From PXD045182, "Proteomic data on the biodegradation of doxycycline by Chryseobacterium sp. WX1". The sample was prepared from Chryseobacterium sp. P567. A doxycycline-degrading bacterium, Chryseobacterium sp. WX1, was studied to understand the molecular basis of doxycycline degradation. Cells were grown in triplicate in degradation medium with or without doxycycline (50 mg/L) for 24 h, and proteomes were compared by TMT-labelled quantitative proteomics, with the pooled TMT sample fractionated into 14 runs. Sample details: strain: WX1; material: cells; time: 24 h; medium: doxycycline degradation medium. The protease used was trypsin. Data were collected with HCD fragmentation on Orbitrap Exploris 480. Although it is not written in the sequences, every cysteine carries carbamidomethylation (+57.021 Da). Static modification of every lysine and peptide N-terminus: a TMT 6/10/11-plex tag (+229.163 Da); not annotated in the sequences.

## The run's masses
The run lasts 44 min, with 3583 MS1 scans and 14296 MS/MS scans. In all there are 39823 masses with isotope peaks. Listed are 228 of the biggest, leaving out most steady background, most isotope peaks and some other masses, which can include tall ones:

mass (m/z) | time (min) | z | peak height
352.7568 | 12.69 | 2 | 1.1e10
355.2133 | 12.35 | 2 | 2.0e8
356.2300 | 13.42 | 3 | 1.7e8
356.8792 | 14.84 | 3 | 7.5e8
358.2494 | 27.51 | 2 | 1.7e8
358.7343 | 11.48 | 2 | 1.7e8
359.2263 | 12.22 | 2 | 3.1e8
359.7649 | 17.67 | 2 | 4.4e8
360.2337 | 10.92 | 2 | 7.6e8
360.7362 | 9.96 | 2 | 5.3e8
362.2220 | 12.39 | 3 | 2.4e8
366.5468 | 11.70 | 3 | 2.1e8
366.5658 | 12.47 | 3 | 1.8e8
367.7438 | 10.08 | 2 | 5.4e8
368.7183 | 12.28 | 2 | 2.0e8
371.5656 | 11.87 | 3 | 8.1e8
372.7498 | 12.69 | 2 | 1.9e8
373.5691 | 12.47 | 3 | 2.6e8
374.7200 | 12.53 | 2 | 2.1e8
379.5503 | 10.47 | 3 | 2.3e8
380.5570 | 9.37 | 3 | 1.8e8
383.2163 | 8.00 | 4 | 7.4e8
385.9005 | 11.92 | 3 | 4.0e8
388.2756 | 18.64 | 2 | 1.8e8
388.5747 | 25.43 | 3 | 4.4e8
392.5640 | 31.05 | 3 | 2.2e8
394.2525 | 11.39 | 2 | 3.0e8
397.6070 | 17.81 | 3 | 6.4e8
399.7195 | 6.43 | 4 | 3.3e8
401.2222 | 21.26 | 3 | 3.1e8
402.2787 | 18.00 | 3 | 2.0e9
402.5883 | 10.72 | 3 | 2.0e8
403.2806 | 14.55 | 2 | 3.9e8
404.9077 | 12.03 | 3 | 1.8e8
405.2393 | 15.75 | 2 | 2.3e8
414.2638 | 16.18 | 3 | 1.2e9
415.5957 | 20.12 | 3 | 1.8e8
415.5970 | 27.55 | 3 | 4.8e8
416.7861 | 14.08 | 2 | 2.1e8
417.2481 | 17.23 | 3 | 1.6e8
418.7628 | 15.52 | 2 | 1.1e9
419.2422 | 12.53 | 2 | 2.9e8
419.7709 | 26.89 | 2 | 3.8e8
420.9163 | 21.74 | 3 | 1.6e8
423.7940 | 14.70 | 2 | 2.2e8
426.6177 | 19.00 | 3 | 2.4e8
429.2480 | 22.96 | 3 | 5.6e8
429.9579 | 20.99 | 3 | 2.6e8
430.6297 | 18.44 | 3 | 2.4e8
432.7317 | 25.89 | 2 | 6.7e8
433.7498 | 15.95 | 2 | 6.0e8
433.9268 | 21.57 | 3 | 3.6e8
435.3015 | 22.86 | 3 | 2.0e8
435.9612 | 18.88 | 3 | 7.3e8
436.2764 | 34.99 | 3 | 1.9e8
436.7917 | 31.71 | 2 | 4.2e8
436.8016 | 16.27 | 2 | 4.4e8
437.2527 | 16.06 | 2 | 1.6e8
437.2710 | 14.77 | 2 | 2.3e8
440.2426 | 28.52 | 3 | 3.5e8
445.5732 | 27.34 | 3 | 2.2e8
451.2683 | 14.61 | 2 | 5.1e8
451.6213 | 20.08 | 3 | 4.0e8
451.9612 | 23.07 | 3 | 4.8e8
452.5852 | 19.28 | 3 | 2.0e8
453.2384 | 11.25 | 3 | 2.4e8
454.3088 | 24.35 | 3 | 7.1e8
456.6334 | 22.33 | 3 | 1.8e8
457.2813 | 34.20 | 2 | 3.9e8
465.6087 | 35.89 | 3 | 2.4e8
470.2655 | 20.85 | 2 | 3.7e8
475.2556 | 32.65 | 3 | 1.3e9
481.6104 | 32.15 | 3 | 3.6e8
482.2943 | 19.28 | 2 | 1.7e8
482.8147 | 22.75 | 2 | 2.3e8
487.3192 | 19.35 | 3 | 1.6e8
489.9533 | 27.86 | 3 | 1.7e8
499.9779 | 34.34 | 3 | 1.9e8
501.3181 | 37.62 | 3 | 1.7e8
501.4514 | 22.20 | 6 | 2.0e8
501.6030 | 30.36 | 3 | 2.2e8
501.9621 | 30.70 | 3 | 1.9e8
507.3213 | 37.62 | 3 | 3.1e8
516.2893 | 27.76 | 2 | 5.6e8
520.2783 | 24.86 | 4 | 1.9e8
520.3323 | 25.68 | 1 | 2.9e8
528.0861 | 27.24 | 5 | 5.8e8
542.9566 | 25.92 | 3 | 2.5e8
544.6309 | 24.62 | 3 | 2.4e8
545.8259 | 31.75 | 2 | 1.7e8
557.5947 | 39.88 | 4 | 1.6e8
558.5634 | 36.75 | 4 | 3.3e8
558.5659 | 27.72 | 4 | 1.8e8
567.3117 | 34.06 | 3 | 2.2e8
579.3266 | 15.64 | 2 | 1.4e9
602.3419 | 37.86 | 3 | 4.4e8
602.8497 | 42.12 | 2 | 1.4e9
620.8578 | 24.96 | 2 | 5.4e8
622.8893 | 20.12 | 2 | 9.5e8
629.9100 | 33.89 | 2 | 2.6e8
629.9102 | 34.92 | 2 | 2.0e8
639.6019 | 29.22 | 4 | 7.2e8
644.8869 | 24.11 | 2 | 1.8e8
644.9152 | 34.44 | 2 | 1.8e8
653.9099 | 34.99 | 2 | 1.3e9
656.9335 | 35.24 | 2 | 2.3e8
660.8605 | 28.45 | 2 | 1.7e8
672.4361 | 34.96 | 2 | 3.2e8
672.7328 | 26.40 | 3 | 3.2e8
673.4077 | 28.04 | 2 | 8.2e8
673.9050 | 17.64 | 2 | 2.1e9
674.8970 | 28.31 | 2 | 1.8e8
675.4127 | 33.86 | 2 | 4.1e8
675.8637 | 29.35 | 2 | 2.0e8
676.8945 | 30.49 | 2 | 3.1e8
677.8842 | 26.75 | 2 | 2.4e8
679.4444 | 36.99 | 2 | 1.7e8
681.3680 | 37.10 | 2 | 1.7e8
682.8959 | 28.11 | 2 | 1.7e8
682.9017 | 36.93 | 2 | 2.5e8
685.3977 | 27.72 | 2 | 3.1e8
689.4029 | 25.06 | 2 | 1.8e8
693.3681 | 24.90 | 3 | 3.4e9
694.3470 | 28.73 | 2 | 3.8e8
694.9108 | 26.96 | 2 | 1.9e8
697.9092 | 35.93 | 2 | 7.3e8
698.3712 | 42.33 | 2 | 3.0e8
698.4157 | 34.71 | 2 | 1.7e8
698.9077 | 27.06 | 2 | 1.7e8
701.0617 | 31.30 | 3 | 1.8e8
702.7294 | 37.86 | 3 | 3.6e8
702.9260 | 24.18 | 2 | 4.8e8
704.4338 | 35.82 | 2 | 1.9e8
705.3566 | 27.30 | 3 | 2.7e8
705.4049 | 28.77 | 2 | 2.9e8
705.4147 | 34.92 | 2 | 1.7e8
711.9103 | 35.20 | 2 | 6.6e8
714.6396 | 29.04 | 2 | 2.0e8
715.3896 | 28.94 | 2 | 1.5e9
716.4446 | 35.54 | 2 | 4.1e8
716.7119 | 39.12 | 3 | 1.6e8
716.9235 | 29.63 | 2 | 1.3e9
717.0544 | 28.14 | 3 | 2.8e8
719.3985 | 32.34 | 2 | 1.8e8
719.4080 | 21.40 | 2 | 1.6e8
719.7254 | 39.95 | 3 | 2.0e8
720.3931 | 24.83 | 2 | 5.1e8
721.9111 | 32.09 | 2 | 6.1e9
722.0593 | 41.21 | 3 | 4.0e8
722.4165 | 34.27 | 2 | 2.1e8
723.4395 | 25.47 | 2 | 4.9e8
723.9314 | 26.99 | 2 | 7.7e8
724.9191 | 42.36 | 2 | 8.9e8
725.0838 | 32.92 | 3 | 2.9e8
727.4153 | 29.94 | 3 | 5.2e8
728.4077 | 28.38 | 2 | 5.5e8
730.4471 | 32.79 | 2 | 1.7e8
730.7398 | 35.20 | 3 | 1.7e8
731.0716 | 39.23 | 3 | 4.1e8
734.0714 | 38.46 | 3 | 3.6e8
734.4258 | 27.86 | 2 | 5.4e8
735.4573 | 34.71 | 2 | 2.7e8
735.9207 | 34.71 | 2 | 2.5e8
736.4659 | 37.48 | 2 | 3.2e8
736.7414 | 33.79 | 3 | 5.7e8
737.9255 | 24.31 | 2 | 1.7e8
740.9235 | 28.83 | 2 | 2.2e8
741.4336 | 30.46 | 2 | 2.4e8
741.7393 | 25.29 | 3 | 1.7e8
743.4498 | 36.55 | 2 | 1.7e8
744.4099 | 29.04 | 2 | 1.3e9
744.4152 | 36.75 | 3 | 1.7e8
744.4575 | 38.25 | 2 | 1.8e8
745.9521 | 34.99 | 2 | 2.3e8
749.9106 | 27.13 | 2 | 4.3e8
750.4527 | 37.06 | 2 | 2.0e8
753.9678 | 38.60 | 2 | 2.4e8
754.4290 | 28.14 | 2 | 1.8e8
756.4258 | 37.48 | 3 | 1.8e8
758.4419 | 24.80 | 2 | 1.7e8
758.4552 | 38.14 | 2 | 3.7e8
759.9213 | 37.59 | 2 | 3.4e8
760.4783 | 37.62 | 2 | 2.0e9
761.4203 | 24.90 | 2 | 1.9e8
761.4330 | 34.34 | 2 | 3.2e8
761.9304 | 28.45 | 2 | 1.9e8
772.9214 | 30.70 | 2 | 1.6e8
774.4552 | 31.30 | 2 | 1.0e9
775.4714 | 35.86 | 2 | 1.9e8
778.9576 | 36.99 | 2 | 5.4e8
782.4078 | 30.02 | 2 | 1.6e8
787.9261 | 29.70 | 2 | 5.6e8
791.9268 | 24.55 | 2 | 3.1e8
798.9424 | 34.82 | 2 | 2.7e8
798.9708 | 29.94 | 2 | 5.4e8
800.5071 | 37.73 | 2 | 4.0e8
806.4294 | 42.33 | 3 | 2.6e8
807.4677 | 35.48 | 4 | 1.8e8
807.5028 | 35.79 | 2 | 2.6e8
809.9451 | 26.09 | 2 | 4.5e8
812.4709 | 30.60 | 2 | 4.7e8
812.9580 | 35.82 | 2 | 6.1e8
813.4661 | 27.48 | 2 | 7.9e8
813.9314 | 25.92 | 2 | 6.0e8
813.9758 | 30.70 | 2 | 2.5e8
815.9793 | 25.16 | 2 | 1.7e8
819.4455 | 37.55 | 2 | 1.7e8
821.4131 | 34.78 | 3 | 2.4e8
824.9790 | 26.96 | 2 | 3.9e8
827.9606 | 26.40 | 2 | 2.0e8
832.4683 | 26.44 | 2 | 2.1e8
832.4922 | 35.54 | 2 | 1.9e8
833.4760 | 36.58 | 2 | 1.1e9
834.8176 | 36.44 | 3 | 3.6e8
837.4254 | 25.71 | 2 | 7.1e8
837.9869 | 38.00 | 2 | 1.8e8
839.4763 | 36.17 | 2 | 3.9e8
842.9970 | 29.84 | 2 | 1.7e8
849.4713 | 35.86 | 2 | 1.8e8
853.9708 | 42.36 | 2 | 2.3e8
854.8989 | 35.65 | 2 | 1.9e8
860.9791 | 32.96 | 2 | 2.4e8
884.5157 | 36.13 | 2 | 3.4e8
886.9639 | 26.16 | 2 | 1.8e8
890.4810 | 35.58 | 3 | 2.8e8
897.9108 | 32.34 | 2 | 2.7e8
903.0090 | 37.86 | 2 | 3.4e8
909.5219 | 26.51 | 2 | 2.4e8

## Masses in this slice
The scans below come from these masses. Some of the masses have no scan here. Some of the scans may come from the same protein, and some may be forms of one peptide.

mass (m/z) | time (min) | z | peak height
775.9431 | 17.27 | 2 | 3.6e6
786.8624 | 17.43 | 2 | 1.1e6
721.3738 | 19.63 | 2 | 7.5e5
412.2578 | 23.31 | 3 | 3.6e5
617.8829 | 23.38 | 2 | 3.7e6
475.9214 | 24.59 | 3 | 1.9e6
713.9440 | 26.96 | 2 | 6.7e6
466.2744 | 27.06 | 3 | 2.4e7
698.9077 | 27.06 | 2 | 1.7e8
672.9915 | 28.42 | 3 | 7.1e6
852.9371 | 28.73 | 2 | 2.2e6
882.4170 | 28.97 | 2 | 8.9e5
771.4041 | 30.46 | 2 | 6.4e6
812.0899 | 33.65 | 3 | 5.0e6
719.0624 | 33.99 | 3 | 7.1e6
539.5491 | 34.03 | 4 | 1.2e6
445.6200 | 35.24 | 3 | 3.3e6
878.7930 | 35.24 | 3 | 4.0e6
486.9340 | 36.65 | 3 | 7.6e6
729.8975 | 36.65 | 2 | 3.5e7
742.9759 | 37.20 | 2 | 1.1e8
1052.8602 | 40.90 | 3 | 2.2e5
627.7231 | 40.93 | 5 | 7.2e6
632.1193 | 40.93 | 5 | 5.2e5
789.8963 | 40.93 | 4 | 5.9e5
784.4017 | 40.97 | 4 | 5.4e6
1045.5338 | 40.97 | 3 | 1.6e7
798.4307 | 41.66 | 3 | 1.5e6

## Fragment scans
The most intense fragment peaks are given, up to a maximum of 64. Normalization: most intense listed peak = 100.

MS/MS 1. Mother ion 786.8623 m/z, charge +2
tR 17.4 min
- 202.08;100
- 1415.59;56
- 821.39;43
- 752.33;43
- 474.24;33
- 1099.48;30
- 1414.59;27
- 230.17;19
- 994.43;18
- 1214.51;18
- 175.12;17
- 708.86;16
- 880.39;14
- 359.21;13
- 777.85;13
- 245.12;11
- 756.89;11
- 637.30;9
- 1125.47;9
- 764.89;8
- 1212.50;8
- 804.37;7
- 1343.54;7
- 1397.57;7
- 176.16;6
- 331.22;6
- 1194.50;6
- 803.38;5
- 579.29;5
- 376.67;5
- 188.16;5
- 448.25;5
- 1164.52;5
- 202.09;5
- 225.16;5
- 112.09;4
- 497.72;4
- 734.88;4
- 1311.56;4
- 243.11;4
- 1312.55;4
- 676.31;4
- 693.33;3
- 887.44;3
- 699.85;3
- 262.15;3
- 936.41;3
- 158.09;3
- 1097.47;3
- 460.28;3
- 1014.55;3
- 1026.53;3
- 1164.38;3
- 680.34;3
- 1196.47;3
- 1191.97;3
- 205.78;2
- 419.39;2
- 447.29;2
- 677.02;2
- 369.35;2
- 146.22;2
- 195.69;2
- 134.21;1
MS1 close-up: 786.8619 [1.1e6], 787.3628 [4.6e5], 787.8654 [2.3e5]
Proposed peptide: EDYDQNMSVSR
Assignment confidence: 0.99
Protein: Glycosyltransferase WbuB (EU348_16710, A0A411DQU2, Chryseobacterium indologenes)
Peak annotations:
821.39: y_7
752.33: b_4
474.24: b_2
1099.48: y_9
230.17: tag ion
994.43: b_6
1214.51: y_10
175.12: y_1
880.39: b_5
359.21: b_1
245.12: y_2-17
637.30: b_3
1125.47: b_7
1212.50: b_8
804.37: y_7-17
331.22: a_1
1194.50: b_8-18
803.38: y_7-18
579.29: y_5
448.25: y_4
112.09: Imm-R-17
1311.56: b_9
243.11: internal-QN
676.31: y_6-17
693.33: y_6
262.15: y_2
936.41: y_8
158.09: y_1-17
1097.47: a_7

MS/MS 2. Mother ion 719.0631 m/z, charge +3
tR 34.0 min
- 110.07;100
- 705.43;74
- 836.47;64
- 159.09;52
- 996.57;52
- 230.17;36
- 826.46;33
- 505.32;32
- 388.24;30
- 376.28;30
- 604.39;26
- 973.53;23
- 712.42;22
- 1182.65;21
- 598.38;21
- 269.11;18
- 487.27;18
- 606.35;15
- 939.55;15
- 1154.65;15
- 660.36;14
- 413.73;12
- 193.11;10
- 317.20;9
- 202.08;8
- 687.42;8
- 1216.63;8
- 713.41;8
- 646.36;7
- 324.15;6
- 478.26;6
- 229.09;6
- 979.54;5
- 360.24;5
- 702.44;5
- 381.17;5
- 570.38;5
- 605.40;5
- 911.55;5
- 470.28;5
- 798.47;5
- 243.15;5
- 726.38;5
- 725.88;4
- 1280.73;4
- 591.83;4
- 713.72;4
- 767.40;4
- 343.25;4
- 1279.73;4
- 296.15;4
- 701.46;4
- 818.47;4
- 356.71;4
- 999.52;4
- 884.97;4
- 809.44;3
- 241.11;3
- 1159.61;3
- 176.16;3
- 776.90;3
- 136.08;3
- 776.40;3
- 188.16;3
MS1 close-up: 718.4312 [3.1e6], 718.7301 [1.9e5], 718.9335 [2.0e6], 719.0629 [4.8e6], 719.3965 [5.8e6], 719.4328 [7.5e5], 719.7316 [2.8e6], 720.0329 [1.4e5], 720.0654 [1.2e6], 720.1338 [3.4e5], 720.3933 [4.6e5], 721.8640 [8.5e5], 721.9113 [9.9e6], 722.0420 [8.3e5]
Proposed peptide: SAPINNLGWHMTVEK
Assignment confidence: 0.99
Protein: NADH-quinone oxidoreductase subunit D (nuoD, A0A1N7NZT7, Chryseobacterium gambrini)
Peak annotations:
110.07: Imm-H
705.43: y_4
836.47: y_5
159.09: Imm-W
996.57: b_8
230.17: tag ion
826.46: b_6
505.32: y_2
388.24: b_2
376.28: y_1
604.39: y_3
973.53: y_6
712.42: b_5
1182.65: b_9
598.38: b_4
269.11: internal-HM
487.27: y_6^2+
939.55: b_7
1154.65: a_9
660.36: b_10^2+
317.20: b_1
687.42: y_4-18
1216.63: y_8
324.15: internal-WH
478.26: y_6-18^2+
229.09: internal-NN
979.54: b_8-17
360.24: a_2
381.17: internal-GWH
570.38: a_4
911.55: a_7
798.47: a_6
726.38: b_11^2+ isotope
725.88: b_11^2+
767.40: b_12-18^2+
296.15: internal-WH-28
818.47: y_5-18
809.44: b_6-17
241.11: internal-HM-28
1159.61: y_7
776.90: b_12^2+ isotope
776.40: b_12^2+

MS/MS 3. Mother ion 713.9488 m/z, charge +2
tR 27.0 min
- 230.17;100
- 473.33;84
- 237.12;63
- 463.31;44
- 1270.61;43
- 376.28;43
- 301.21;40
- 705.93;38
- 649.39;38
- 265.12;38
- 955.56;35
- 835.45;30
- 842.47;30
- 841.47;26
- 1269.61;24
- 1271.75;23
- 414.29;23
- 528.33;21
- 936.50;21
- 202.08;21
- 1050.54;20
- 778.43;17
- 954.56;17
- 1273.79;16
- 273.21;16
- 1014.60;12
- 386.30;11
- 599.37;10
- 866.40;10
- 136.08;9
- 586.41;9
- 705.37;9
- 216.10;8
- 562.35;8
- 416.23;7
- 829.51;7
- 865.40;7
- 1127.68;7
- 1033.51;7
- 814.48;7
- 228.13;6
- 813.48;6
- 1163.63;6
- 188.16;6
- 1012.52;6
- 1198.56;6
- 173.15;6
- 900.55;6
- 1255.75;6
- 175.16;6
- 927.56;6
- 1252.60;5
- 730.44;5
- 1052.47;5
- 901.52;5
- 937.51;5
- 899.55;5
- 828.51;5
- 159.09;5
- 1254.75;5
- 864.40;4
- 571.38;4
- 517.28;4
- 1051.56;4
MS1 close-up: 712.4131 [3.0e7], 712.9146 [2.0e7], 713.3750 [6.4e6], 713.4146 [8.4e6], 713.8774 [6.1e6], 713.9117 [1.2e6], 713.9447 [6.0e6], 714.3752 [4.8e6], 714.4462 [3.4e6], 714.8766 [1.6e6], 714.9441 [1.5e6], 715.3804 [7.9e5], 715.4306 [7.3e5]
Proposed peptide: AINANQLPK
Assignment confidence: 0.90
Protein: Putative beta-lactamase-inhibitor-like PepSY-like domain-containing protein (AOB46_09385, A0A0N0IWF4, Chryseobacterium indologenes)
Peak annotations:
230.17: tag ion
473.33: y_2
376.28: y_1
301.21: b_1
841.47: b_6
414.29: b_2
528.33: b_3
954.56: b_7
273.21: a_1
386.30: a_2
599.37: b_4
586.41: y_3
813.48: a_6
899.55: y_6
828.51: y_5
571.38: a_4

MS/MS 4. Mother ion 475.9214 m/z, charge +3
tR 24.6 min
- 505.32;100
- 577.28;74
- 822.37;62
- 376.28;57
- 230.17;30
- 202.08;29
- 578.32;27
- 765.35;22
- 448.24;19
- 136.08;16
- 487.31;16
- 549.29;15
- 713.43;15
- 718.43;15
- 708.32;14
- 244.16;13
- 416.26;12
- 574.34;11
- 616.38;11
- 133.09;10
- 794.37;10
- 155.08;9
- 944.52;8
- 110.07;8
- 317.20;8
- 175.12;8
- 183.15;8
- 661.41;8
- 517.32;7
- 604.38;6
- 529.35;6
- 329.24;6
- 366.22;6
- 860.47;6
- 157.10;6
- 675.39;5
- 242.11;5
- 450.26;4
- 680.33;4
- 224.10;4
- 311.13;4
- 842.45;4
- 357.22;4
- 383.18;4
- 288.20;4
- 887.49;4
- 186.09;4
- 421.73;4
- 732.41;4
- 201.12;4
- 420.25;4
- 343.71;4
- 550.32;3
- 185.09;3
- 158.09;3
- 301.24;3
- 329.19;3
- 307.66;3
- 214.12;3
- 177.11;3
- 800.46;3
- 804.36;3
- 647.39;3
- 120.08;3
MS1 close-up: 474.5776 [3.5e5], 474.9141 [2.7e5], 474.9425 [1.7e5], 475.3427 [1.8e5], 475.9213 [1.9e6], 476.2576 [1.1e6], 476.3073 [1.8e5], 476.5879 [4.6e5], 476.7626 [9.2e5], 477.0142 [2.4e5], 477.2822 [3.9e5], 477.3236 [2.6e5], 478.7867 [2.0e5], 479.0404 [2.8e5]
Proposed peptide: SMEMGGVEK
Assignment confidence: 0.99
Protein: Glycosyltransferase (EU348_17380, A0A411DR99, Chryseobacterium indologenes)
Peak annotations:
505.32: y_2
577.28: b_3
822.37: b_6
376.28: y_1
230.17: tag ion
765.35: b_5
448.24: b_2
487.31: y_2-18
549.29: a_3
718.43: y_5
708.32: b_4
244.16: y_2-18^2+
794.37: a_6
317.20: b_1
661.41: y_4
604.38: y_3
157.10: internal-GV
680.33: a_4
420.25: a_2
214.12: internal-GGV
804.36: b_6-18

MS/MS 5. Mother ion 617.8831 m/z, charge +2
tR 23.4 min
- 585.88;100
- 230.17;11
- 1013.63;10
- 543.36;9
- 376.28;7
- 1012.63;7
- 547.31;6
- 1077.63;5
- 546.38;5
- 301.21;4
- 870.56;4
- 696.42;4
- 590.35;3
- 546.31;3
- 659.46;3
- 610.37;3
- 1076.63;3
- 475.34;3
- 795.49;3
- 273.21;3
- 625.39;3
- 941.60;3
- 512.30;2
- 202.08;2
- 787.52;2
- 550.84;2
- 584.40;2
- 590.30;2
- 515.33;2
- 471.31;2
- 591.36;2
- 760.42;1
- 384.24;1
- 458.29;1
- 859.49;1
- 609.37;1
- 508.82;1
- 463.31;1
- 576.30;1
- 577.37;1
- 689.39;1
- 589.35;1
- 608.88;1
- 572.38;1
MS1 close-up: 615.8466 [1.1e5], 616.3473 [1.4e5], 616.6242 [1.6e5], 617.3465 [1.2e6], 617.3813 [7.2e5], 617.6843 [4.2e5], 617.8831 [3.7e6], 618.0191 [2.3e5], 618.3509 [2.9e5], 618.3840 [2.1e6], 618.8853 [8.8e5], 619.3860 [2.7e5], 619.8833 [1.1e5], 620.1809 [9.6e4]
Proposed peptide: AM(ox)QLAVK
Assignment confidence: 0.90
Protein: 3-oxoacyl-[acyl-carrier-protein] synthase 2 (fabF, A0A411DRI8, Chryseobacterium indologenes)
Peak annotations:
585.88: p-64^2+
230.17: tag ion
376.28: y_1
546.38: y_3
301.21: b_1
870.56: y_6-64
696.42: b_5-64
659.46: y_4
475.34: y_2
795.49: b_6-64
273.21: a_1
625.39: b_4-64
512.30: b_3-64
787.52: y_5
760.42: b_5
384.24: b_2-64
859.49: b_6
609.37: p-17^2+
576.30: b_3
689.39: b_4
608.88: p-18^2+

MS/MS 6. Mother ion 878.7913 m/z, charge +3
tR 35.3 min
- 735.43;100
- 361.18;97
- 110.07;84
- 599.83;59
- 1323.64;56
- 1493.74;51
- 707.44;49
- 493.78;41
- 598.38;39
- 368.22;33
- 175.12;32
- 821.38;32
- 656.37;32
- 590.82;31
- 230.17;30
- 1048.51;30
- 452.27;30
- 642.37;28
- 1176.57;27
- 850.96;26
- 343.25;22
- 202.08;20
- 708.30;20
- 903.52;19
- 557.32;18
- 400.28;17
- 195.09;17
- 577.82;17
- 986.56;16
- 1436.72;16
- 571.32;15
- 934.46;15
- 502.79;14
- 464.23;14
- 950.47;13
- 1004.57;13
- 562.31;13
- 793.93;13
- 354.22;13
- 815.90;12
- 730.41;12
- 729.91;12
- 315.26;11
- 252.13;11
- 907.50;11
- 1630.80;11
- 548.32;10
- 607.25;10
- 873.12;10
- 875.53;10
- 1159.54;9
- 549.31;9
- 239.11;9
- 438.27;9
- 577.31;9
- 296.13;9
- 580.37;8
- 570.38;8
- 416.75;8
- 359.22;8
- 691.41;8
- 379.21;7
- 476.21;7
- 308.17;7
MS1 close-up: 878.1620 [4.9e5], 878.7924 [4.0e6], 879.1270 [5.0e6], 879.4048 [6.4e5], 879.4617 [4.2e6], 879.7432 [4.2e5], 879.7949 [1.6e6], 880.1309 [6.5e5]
Proposed peptide: LGPTHPATHGIFQNILTMDGER
Assignment confidence: 0.99
Protein: NADH-quinone oxidoreductase subunit D (nuoD, A0A1N7NZT7, Chryseobacterium gambrini)
Peak annotations:
735.43: b_5
361.18: y_3
110.07: Imm-H
599.83: b_10^2+
1323.64: y_11
1493.74: y_13
707.44: a_5
493.78: b_8-18^2+
598.38: b_4
368.22: b_5^2+
175.12: y_1
821.38: y_7
656.37: b_11^2+
590.82: b_10-18^2+
230.17: tag ion
1048.51: y_9
452.27: b_7^2+
1176.57: y_10
850.96: b_14^2+
343.25: b_1
708.30: y_6
903.52: b_7
400.28: b_2
195.09: internal-HG
986.56: b_8-18
1436.72: y_12
571.32: b_9^2+
934.46: y_8
502.79: b_8^2+
464.23: internal-PATHG
950.47: y_17^2+
1004.57: b_8
562.31: b_9-18^2+
793.93: b_13^2+
815.90: y_14^2+
730.41: b_12^2+ isotope
729.91: b_12^2+
315.26: a_1
907.50: b_15^2+
1630.80: y_14
607.25: y_5
873.12: p-17^3+
875.53: a_7
1159.54: y_10-17
239.11: internal-TH
577.31: internal-PATHGI
296.13: internal-THG
580.37: b_4-18
570.38: a_4
416.75: b_6^2+
359.22: b_5-18^2+
476.21: y_4
308.17: internal-HGI

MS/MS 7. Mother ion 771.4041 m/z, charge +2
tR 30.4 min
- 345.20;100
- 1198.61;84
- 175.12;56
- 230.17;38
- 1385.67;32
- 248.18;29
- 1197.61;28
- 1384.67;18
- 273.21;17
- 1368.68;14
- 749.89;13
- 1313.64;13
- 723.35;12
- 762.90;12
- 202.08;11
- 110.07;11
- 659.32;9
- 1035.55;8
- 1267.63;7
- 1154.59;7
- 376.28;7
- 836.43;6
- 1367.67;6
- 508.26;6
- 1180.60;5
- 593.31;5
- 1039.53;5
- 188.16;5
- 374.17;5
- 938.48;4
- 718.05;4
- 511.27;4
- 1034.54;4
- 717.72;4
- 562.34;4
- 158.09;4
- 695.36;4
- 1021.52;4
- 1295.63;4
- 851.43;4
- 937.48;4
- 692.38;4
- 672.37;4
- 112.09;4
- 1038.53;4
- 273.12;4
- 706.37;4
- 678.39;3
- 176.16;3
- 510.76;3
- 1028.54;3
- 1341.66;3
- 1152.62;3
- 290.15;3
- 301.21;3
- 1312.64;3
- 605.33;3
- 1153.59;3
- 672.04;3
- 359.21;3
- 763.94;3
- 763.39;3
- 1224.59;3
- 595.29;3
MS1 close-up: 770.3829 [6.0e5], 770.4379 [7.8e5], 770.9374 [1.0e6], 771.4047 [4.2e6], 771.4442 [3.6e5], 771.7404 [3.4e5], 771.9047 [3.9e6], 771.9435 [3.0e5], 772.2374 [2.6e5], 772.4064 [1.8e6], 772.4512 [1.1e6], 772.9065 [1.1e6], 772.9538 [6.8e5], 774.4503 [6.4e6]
Proposed peptide: N(deam)YSQITTLTDR
Assignment confidence: 0.99
Protein: NADH-quinone oxidoreductase subunit D (nuoD, A0A1N7NZT7, Chryseobacterium gambrini)
Peak annotations:
345.20: b_1
175.12: y_1
230.17: tag ion
1197.61: y_10
723.35: b_4
836.43: b_5
508.26: b_2
374.17: y_3-17
938.48: b_6 isotope
1034.54: y_9
158.09: y_1-17
695.36: a_4
937.48: b_6
112.09: Imm-R-17
1038.53: b_7
273.12: y_2-17
706.37: y_6
290.15: y_2
605.33: y_5
595.29: b_3

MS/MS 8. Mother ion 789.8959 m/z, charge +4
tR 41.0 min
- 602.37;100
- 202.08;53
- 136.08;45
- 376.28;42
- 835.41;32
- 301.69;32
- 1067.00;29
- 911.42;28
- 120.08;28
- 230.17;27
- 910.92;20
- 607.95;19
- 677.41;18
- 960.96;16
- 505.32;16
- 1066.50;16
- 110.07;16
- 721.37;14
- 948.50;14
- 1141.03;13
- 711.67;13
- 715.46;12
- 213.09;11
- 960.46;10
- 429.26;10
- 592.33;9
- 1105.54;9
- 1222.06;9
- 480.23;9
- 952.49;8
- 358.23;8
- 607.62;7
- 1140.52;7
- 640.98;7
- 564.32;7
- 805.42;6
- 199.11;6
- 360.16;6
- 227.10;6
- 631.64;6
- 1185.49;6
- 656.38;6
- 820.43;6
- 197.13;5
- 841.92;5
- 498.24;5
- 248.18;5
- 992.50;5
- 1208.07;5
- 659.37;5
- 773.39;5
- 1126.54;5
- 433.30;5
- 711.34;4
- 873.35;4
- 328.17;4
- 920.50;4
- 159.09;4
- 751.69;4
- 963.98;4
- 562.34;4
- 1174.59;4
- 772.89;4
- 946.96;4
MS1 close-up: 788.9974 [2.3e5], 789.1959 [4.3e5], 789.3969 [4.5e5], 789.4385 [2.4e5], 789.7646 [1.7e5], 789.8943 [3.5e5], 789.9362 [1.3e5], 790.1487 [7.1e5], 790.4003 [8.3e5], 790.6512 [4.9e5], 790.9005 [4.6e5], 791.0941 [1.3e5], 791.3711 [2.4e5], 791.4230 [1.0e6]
Proposed peptide: QAYENLPEGPFHADVPDFYLPEK with a sodium ion in place of a proton (+21.982 Da) (unlocalised)
Assignment confidence: 0.90
Protein: NADH-quinone oxidoreductase subunit D (nuoD, A0A1N7NZT7, Chryseobacterium gambrini)
Peak annotations:
602.37: y_3
136.08: Imm-Y
376.28: y_1
835.41: b_5
301.69: y_3^2+
1067.00: b_17^2+ isotope
911.42: b_14^2+ isotope
120.08: Imm-F
230.17: tag ion
910.92: b_14^2+
960.96: b_15^2+ isotope
505.32: y_2
1066.50: b_17^2+
110.07: Imm-H
721.37: b_4
948.50: b_6
715.46: y_4
213.09: internal-PD
960.46: b_15^2+
429.26: b_2
592.33: b_3
952.49: y_14^2+
358.23: b_1
199.11: internal-PE-28
360.16: internal-PDF
227.10: internal-PE
197.13: internal-VP
920.50: a_6

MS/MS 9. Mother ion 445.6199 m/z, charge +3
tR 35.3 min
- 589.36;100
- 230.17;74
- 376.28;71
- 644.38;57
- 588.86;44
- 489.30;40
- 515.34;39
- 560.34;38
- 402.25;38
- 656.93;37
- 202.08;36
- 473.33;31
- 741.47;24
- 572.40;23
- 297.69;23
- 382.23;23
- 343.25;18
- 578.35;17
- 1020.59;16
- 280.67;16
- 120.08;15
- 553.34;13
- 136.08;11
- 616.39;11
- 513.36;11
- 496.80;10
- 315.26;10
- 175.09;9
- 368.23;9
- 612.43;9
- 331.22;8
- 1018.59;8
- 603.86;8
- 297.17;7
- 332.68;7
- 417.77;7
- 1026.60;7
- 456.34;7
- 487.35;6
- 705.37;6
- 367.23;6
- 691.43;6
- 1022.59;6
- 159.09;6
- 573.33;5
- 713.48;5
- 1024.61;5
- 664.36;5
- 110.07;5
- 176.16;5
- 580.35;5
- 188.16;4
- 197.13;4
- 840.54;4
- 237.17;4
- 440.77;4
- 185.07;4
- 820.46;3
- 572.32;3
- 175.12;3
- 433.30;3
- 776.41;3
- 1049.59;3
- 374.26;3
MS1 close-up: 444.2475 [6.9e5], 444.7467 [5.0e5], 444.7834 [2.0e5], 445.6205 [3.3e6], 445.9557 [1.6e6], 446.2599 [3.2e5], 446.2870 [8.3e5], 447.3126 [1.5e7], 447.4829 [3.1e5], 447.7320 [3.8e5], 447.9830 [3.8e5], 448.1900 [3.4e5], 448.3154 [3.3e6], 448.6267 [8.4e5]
Proposed peptide: LIGVEVPK and a sodium ion in place of a proton (+21.982 Da), position not fixed by the fragments
Assignment confidence: 0.90
Protein: NADH-quinone oxidoreductase subunit D (nuoD, A0A1N7NZT7, Chryseobacterium gambrini)
Peak annotations:
230.17: tag ion
376.28: y_1
473.33: y_2
572.40: y_3
343.25: b_1
513.36: b_3
496.80: y_7^2+
315.26: a_1
612.43: b_4
456.34: b_2
237.17: y_2^2+

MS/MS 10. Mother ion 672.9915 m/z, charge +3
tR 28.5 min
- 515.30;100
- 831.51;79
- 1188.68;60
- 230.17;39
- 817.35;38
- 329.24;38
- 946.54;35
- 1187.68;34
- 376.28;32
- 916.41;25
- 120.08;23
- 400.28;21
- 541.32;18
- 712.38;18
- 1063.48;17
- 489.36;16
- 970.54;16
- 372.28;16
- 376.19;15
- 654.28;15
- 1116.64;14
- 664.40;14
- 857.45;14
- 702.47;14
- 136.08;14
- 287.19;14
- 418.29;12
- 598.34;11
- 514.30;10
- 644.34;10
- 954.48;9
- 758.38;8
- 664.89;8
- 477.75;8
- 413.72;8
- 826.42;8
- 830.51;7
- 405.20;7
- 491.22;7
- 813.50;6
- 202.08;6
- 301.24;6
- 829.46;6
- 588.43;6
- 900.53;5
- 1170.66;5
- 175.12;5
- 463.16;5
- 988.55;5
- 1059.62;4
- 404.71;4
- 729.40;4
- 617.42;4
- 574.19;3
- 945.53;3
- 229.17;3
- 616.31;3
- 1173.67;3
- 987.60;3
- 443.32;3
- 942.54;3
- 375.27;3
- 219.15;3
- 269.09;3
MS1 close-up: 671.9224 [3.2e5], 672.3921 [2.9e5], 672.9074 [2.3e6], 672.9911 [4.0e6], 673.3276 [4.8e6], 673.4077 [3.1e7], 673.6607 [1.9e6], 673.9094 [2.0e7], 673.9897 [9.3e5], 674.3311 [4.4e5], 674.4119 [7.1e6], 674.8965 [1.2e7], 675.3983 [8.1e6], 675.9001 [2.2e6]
Proposed peptide: VPDGNNQFVYYDNSR
Assignment confidence: 0.99
Protein: histidine kinase (EU348_15735, A0A411DQF0, Chryseobacterium indologenes)
Peak annotations:
230.17: tag ion
817.35: y_6
329.24: b_1
916.41: y_7
120.08: Imm-F
541.32: b_3
712.38: b_5
1063.48: y_8
376.19: y_3
654.28: y_5
136.08: Imm-Y
598.34: b_4
954.48: b_7
826.42: b_6
491.22: y_4
301.24: a_1
175.12: y_1

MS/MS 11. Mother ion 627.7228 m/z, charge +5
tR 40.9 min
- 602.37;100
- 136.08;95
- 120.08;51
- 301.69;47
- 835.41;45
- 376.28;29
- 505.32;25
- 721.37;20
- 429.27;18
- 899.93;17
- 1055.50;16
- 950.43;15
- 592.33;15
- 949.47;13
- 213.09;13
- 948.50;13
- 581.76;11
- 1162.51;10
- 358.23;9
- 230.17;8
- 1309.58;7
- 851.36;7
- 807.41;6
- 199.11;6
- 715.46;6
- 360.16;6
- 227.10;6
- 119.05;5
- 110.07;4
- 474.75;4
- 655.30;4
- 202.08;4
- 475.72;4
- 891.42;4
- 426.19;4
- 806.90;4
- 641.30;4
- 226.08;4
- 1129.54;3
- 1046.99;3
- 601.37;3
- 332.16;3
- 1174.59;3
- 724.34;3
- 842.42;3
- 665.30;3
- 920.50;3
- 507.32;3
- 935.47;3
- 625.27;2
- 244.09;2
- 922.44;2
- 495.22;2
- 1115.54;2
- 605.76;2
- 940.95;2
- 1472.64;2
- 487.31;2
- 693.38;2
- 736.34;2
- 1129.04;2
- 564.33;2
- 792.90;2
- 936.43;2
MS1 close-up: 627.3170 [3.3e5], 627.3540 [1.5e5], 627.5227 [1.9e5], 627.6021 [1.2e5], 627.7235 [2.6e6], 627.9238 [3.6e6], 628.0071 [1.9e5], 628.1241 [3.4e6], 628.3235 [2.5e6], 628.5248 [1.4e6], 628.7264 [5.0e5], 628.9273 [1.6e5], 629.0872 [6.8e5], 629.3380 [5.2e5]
Relative to scan 8, the neutral mass is about 21.98 Da lighter. Shared peaks include scan 8's b_4, b_5, b_6, y_1, y_2, y_3, y_3^2+ and y_4. Shifted by that mass, divided by the ion's charge: scan 8's b_14^2+ to 899.93, b_15^2+ to 949.47, b_17^2+ to 1055.50.
Proposed peptide: QAYENLPEGPFHADVPDFYLPEK
Assignment confidence: 0.99
Protein: NADH-quinone oxidoreductase subunit D (nuoD, A0A1N7NZT7, Chryseobacterium gambrini)
Peak annotations:
602.37: y_3
136.08: Imm-Y
120.08: Imm-F
301.69: y_3^2+
835.41: b_5
376.28: y_1
505.32: y_2
721.37: b_4
429.27: b_2
899.93: b_14^2+
1055.50: b_17^2+
592.33: b_3
949.47: b_15^2+
213.09: internal-PD
948.50: b_6
358.23: b_1
230.17: tag ion
199.11: internal-PE-28
715.46: y_4
360.16: internal-PDF
227.10: internal-PE
110.07: Imm-H
891.42: b_14-17^2+
806.90: b_12^2+
226.08: internal-EN-18
1129.54: b_18^2+ isotope
1046.99: b_17-17^2+
1174.59: b_8
842.42: b_13^2+
665.30: internal-PEGPFH
920.50: a_6
244.09: internal-EN
940.95: b_15-17^2+
487.31: y_2-18
693.38: a_4
1129.04: b_18^2+
564.33: a_3

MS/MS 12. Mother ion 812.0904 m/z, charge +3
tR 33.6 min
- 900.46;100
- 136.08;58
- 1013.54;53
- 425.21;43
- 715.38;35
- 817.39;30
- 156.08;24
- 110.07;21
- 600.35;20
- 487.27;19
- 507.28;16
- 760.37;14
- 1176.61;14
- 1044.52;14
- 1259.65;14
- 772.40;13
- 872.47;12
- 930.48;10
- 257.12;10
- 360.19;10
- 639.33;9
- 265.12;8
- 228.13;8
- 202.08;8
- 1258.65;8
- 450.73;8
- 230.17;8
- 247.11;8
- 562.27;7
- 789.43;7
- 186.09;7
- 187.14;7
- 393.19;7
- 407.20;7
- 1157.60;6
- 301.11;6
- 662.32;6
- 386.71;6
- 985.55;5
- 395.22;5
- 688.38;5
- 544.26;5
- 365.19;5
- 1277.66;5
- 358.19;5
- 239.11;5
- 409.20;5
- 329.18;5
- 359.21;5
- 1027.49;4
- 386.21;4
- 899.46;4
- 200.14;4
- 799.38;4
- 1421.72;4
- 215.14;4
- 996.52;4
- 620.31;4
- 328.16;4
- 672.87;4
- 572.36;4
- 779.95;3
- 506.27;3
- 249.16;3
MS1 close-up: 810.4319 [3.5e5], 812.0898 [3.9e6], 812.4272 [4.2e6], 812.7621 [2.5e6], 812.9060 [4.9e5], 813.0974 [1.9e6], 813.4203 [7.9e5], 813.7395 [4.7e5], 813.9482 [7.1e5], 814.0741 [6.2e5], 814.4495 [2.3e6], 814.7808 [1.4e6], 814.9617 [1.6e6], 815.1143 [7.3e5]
Proposed peptide: EQIDGQLYTLNLGPTHPATH
Assignment confidence: 0.99
Protein: NADH-quinone oxidoreductase subunit D (nuoD, A0A1N7NZT7, Chryseobacterium gambrini)
Peak annotations:
900.46: b_6
136.08: Imm-Y
1013.54: b_7
425.21: y_4
715.38: b_4
817.39: y_8
156.08: y_1
110.07: Imm-H
600.35: b_3
487.27: b_2
760.37: y_7
1176.61: b_8
1044.52: y_10
1259.65: b_9-18
772.40: b_5
872.47: a_6
930.48: y_9
257.12: y_2
265.12: internal-YT
228.13: internal-LN
1258.65: y_12
230.17: tag ion
247.11: internal-YT-18
562.27: y_5
186.09: internal-GQ
187.14: internal-TL-28
393.19: internal-GPTH
407.20: y_4-18
1157.60: y_11
301.11: internal-DGQ
985.55: a_7
544.26: y_5-18
1277.66: b_9
239.11: y_2-18
409.20: y_8^2+
329.18: internal-TLN
359.21: b_1
1027.49: y_10-17
200.14: internal-LN-28
799.38: y_8-18
1421.72: y_13
215.14: internal-TL
996.52: b_7-17
328.16: y_3
572.36: a_3

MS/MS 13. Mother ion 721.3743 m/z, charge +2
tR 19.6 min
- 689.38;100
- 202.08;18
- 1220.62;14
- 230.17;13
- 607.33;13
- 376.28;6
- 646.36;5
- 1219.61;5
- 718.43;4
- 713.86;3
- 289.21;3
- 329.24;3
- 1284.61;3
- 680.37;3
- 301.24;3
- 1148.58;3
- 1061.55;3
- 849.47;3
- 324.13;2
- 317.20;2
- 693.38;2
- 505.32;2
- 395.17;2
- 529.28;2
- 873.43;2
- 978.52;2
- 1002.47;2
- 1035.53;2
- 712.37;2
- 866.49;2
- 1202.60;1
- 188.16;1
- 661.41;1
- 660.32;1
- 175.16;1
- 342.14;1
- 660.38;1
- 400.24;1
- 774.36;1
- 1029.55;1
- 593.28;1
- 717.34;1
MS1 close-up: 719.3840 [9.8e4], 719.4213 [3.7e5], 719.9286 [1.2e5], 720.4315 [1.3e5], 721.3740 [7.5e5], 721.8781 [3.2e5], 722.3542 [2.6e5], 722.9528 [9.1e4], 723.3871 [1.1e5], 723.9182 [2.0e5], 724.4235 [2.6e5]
Compared with scan 4, this peptide measures about 15.99 Da heavier. Shared peaks include scan 4's b_1, y_1, y_2, y_4 and y_5. Moved by the same mass: scan 4's b_3 to 593.28.
Proposed peptide: SM(ox)EMGGVEK
Assignment confidence: 0.90
Protein: Glycosyltransferase (EU348_17380, A0A411DR99, Chryseobacterium indologenes)
Peak annotations:
689.38: p-64^2+
230.17: tag ion
376.28: y_1
718.43: y_5
289.21: a_1
1061.55: y_8-64
849.47: y_6
317.20: b_1
505.32: y_2
529.28: b_3-64
873.43: b_7-64
978.52: y_7
712.37: p-18^2+
661.41: y_4
400.24: b_2-64
774.36: b_6-64
593.28: b_3
717.34: b_5-64

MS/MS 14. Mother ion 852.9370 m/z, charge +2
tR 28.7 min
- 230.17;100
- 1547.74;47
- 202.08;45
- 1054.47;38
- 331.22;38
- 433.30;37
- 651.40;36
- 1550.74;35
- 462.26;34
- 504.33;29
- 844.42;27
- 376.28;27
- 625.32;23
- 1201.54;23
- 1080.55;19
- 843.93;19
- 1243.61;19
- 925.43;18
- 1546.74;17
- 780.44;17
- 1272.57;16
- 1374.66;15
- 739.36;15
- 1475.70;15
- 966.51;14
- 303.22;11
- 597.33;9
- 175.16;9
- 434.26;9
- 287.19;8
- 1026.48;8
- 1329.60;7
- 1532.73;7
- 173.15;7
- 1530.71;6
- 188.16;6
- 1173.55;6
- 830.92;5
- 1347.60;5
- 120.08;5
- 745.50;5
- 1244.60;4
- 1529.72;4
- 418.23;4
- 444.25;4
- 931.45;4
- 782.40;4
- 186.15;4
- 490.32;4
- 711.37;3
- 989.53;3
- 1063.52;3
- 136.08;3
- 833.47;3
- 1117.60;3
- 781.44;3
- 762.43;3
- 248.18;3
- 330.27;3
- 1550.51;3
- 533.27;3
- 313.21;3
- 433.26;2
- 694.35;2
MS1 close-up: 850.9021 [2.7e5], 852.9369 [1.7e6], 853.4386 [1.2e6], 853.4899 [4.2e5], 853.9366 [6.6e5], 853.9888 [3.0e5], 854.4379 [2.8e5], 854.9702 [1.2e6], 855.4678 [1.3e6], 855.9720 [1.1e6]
Proposed peptide: TMYNDAEFAGK
Assignment confidence: 0.99
Protein: DUF255 domain-containing protein (EU348_03420, A0A411DIR9, Chryseobacterium indologenes)
Peak annotations:
230.17: tag ion
1054.47: b_7
331.22: b_1
433.30: y_2
651.40: y_4
462.26: b_2
504.33: y_3
844.42: p-17^2+
376.28: y_1
625.32: b_3
1201.54: b_8
1080.55: y_8
843.93: p-18^2+
1243.61: y_9
925.43: b_6
780.44: y_5
1272.57: b_9
1374.66: y_10
739.36: b_4
966.51: y_7
303.22: a_1
597.33: a_3
434.26: a_2
1026.48: a_7
1329.60: b_10
1173.55: a_8
120.08: Imm-F
444.25: b_2-18
711.37: a_4
1063.52: y_8-17
136.08: Imm-Y
833.47: y_6-18
762.43: y_5-18

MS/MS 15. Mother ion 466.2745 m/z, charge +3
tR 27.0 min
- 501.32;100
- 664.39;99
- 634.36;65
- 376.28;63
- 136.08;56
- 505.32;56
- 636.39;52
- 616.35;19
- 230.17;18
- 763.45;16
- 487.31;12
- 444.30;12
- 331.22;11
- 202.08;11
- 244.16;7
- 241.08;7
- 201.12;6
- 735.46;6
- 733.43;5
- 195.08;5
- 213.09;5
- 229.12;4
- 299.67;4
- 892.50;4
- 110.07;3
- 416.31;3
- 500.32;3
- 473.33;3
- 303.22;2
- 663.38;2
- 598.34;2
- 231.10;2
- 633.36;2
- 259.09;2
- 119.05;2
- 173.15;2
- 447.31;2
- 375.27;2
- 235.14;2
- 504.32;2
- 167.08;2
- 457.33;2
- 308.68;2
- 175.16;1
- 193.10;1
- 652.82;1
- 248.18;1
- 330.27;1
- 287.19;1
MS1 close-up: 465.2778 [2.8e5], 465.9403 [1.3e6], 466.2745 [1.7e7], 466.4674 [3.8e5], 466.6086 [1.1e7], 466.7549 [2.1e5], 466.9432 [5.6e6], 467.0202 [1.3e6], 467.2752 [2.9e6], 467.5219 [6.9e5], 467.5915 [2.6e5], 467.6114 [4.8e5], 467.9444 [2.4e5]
Proposed peptide: TLGYVEEK
Assignment confidence: 0.99
Protein: DUF255 domain-containing protein (EU348_03420, A0A411DIR9, Chryseobacterium indologenes)
Peak annotations:
501.32: b_3
664.39: b_4
634.36: y_3
376.28: y_1
136.08: Imm-Y
505.32: y_2
636.39: a_4
616.35: y_3-18
230.17: tag ion
763.45: b_5
487.31: y_2-18
444.30: b_2
331.22: b_1
244.16: y_2-18^2+
241.08: internal-EE-18
201.12: internal-VE-28
735.46: a_5
733.43: y_4
229.12: internal-VE
892.50: b_6
416.31: a_2
473.33: a_3
303.22: a_1
231.10: internal-EE-28
259.09: internal-EE
308.68: y_3-18^2+

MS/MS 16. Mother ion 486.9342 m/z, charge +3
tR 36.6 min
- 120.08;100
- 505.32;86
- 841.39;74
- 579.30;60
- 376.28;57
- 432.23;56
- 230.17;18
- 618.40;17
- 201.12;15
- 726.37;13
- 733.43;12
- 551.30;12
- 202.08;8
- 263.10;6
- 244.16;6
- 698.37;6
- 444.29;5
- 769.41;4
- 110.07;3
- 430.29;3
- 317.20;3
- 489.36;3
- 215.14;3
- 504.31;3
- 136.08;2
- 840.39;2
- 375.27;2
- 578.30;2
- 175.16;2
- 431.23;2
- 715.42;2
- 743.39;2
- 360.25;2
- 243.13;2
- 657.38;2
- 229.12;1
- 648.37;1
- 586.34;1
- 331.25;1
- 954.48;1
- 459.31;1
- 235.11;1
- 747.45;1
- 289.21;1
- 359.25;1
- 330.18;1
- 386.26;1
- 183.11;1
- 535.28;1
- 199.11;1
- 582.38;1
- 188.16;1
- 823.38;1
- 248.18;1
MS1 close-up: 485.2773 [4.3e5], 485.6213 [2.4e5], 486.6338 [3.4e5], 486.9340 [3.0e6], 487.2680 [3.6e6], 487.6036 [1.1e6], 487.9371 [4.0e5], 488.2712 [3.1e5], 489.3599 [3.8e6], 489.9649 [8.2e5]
Proposed peptide: SDFFDIEK
Assignment confidence: 0.99
Protein: Uncharacterized protein (EG352_22290, A0A1Z3VXX8, Chryseobacterium indologenes)
Peak annotations:
120.08: Imm-F
505.32: y_2
841.39: b_5
579.30: b_3
376.28: y_1
432.23: b_2
230.17: tag ion
618.40: y_3
201.12: internal-DI-28
726.37: b_4
733.43: y_4
551.30: a_3
263.10: internal-DF
244.16: y_2-18^2+
698.37: a_4
317.20: b_1
215.14: internal-IE-28
715.42: y_4-18
243.13: internal-IE
229.12: internal-DI
954.48: b_6
235.11: internal-DF-28
289.21: a_1
359.25: y_1-17
823.38: b_5-18

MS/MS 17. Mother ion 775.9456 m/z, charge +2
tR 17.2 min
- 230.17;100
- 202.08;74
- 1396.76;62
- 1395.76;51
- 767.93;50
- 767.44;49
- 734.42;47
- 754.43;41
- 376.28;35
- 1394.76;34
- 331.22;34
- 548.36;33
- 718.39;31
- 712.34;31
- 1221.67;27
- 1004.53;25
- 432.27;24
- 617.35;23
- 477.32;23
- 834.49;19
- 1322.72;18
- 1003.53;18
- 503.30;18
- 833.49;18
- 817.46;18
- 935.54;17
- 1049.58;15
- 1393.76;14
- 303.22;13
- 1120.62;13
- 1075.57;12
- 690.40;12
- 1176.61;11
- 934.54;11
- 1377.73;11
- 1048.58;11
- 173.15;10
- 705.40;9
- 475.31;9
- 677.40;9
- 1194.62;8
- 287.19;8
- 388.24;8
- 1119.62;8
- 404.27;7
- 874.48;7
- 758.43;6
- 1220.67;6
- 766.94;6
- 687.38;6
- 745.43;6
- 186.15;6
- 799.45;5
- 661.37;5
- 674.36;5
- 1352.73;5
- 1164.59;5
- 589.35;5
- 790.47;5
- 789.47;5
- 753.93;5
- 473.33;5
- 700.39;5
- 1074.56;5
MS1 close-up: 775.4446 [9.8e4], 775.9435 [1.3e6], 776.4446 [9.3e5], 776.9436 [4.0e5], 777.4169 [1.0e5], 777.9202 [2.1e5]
Proposed peptide: TTANTVGEATK
Assignment confidence: 0.99
Protein: SPFH domain-containing protein (EG352_05810, A0A1Z3W1Q7, Chryseobacterium indologenes)
Peak annotations:
230.17: tag ion
734.42: y_5
376.28: y_1
331.22: b_1
548.36: y_3
718.39: b_5
432.27: b_2
617.35: b_4
477.32: y_2
1003.53: b_8
503.30: b_3
833.49: y_6
817.46: b_6
303.22: a_1
690.40: a_5
934.54: y_7
1048.58: y_8
475.31: a_3
677.40: y_4
1119.62: y_9
404.27: a_2
874.48: b_7
1220.67: y_10
766.94: p-18^2+
799.45: b_6-18
589.35: a_4
790.47: a_6 isotope
789.47: a_6
700.39: b_5-18
1074.56: b_9

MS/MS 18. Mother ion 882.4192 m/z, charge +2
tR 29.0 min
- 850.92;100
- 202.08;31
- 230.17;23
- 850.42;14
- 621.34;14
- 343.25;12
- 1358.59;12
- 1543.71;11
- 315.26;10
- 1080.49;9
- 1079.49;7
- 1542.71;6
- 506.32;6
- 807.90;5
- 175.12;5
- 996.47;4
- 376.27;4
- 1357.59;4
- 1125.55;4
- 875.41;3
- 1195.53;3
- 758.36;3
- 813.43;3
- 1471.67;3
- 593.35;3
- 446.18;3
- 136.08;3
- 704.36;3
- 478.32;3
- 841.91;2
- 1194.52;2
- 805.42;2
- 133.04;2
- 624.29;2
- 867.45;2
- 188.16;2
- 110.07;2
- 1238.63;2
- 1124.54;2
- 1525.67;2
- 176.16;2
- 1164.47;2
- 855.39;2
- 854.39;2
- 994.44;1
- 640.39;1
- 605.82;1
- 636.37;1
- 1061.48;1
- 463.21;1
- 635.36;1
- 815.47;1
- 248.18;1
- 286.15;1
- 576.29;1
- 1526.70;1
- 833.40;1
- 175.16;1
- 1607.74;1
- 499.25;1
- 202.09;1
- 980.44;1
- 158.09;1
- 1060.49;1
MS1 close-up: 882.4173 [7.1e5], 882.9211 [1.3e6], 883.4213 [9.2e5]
Proposed peptide: IYDM(ox)YEQICGAR
Assignment confidence: 0.99
Protein: NADH-quinone oxidoreductase subunit D (nuoD, A0A1N7NZT7, Chryseobacterium gambrini)
Peak annotations:
230.17: tag ion
850.42: p-64^2+
621.34: b_3
343.25: b_1
315.26: a_1
1080.49: y_9-64 isotope
1079.49: y_9-64
506.32: b_2
175.12: y_1
996.47: y_8
1357.59: y_11-64
593.35: a_3
446.18: y_4-17
136.08: Imm-Y
704.36: y_6
478.32: a_2
1194.52: y_10-64
133.04: Imm-C(cam)
867.45: b_5-64
1124.54: b_7-64
1061.48: b_6 isotope
463.21: y_4
286.15: y_3-17
576.29: y_5
833.40: y_7
158.09: y_1-17
1060.49: b_6

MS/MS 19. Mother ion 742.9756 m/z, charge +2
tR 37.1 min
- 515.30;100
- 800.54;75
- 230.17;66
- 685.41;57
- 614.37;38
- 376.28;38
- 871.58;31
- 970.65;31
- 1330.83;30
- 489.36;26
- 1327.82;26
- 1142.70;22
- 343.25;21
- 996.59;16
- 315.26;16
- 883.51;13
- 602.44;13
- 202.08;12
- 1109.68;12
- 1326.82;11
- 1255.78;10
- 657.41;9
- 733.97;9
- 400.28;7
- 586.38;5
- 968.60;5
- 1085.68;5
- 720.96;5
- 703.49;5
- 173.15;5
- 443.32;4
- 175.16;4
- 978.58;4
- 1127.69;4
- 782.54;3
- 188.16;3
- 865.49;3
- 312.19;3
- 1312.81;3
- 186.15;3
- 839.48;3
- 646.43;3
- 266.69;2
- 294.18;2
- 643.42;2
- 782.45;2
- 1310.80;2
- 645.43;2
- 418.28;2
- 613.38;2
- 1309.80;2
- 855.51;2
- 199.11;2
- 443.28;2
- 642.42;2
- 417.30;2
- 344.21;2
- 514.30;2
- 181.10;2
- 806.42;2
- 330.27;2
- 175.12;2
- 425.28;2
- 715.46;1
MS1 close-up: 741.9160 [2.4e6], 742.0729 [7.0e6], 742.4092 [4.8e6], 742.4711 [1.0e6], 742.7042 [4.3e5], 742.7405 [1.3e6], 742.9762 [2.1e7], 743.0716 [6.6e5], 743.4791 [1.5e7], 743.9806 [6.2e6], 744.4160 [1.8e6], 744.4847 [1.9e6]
Proposed peptide: LGDVAPTILK
Assignment confidence: 0.99
Protein: 2,3-bisphosphoglycerate-independent phosphoglycerate mutase (gpmI, A0A411DTC7, Chryseobacterium indologenes)
Peak annotations:
515.30: b_3
800.54: y_5
230.17: tag ion
685.41: b_5
614.37: b_4
376.28: y_1
871.58: y_6
970.65: y_7
489.36: y_2
1142.70: y_9
343.25: b_1
996.59: b_8
315.26: a_1
883.51: b_7
602.44: y_3
1109.68: b_9
657.41: a_5
733.97: p-18^2+
400.28: b_2
586.38: a_4
968.60: a_8
1085.68: y_8
703.49: y_4
978.58: b_8-18
782.54: y_5-18
865.49: b_7-18
312.19: internal-PTI
294.18: internal-PTI-18
855.51: a_7
199.11: internal-PT
181.10: internal-PT-18
425.28: internal-PTIL

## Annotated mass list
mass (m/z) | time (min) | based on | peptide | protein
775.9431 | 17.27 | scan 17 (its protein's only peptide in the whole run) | TTANTVGEATK | SPFH domain-containing protein (A0A1Z3W1Q7) (rests on one peptide)
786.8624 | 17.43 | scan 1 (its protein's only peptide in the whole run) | EDYDQNMSVSR | Glycosyltransferase WbuB (A0A411DQU2) (rests on one peptide)
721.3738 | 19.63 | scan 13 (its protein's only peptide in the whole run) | SM(ox)EMGGVEK | Glycosyltransferase (A0A411DR99) (rests on one peptide)
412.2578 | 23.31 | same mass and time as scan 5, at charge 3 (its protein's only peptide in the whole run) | AM(ox)QLAVK | fabF (rests on one peptide)
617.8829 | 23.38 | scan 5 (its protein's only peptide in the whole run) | AM(ox)QLAVK | fabF (rests on one peptide)
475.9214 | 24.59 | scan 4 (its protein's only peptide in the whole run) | SMEMGGVEK | Glycosyltransferase (A0A411DR99) (rests on one peptide)
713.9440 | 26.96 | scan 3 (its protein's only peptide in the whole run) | AINANQLPK | Putative beta-lactamase-inhibitor-like PepSY-like domain-containing protein (A0A0N0IWF4) (rests on one peptide)
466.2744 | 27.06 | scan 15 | TLGYVEEK | DUF255 domain-containing protein (A0A411DIR9)
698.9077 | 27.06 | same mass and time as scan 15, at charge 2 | TLGYVEEK | DUF255 domain-containing protein (A0A411DIR9)
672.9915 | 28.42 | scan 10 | VPDGNNQFVYYDNSR | histidine kinase (A0A411DQF0)
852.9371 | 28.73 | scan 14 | TMYNDAEFAGK | DUF255 domain-containing protein (A0A411DIR9)
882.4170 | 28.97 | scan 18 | IYDM(ox)YEQICGAR | nuoD
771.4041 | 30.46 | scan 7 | N(deam)YSQITTLTDR | nuoD
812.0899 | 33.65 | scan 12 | EQIDGQLYTLNLGPTHPATH | nuoD
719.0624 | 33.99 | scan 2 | SAPINNLGWHMTVEK | nuoD
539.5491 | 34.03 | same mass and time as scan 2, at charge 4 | SAPINNLGWHMTVEK | nuoD
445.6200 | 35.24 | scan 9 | LIGVEVPK and a sodium ion in place of a proton (+21.982 Da), position not fixed by the fragments | nuoD
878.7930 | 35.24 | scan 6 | LGPTHPATHGIFQNILTMDGER | nuoD
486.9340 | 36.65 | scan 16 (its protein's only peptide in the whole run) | SDFFDIEK | Uncharacterized protein (A0A1Z3VXX8) (rests on one peptide)
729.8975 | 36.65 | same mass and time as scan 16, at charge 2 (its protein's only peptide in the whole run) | SDFFDIEK | Uncharacterized protein (A0A1Z3VXX8) (rests on one peptide)
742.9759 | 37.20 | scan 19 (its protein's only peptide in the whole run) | LGDVAPTILK | gpmI (rests on one peptide)
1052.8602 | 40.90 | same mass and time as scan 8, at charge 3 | QAYENLPEGPFHADVPDFYLPEK with a sodium ion in place of a proton (+21.982 Da); the site is not settled | nuoD
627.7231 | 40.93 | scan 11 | QAYENLPEGPFHADVPDFYLPEK | nuoD
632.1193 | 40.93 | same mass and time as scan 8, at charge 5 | QAYENLPEGPFHADVPDFYLPEK plus a sodium ion in place of a proton (+21.982 Da), site not determined | nuoD
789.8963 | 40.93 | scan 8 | QAYENLPEGPFHADVPDFYLPEK + a sodium ion in place of a proton (+21.982 Da) (site open) | nuoD
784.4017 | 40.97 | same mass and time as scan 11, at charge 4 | QAYENLPEGPFHADVPDFYLPEK | nuoD
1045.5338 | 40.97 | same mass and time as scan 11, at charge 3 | QAYENLPEGPFHADVPDFYLPEK | nuoD
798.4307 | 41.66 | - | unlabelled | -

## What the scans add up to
- Scans 2, 6, 7, 8, 9, 11, 12 and 18: 7 peptides of NADH-quinone oxidoreductase subunit D (nuoD, A0A1N7NZT7, Chryseobacterium gambrini). These scans cover residues 17-49, 72-82, 87-109, 154-165 and 290-312 of its 407 residues.
- Scans 14 and 15: 2 peptides of DUF255 domain-containing protein (EU348_03420, A0A411DIR9, Chryseobacterium indologenes). These scans cover residues 115-122 and 162-172 of its 386 residues.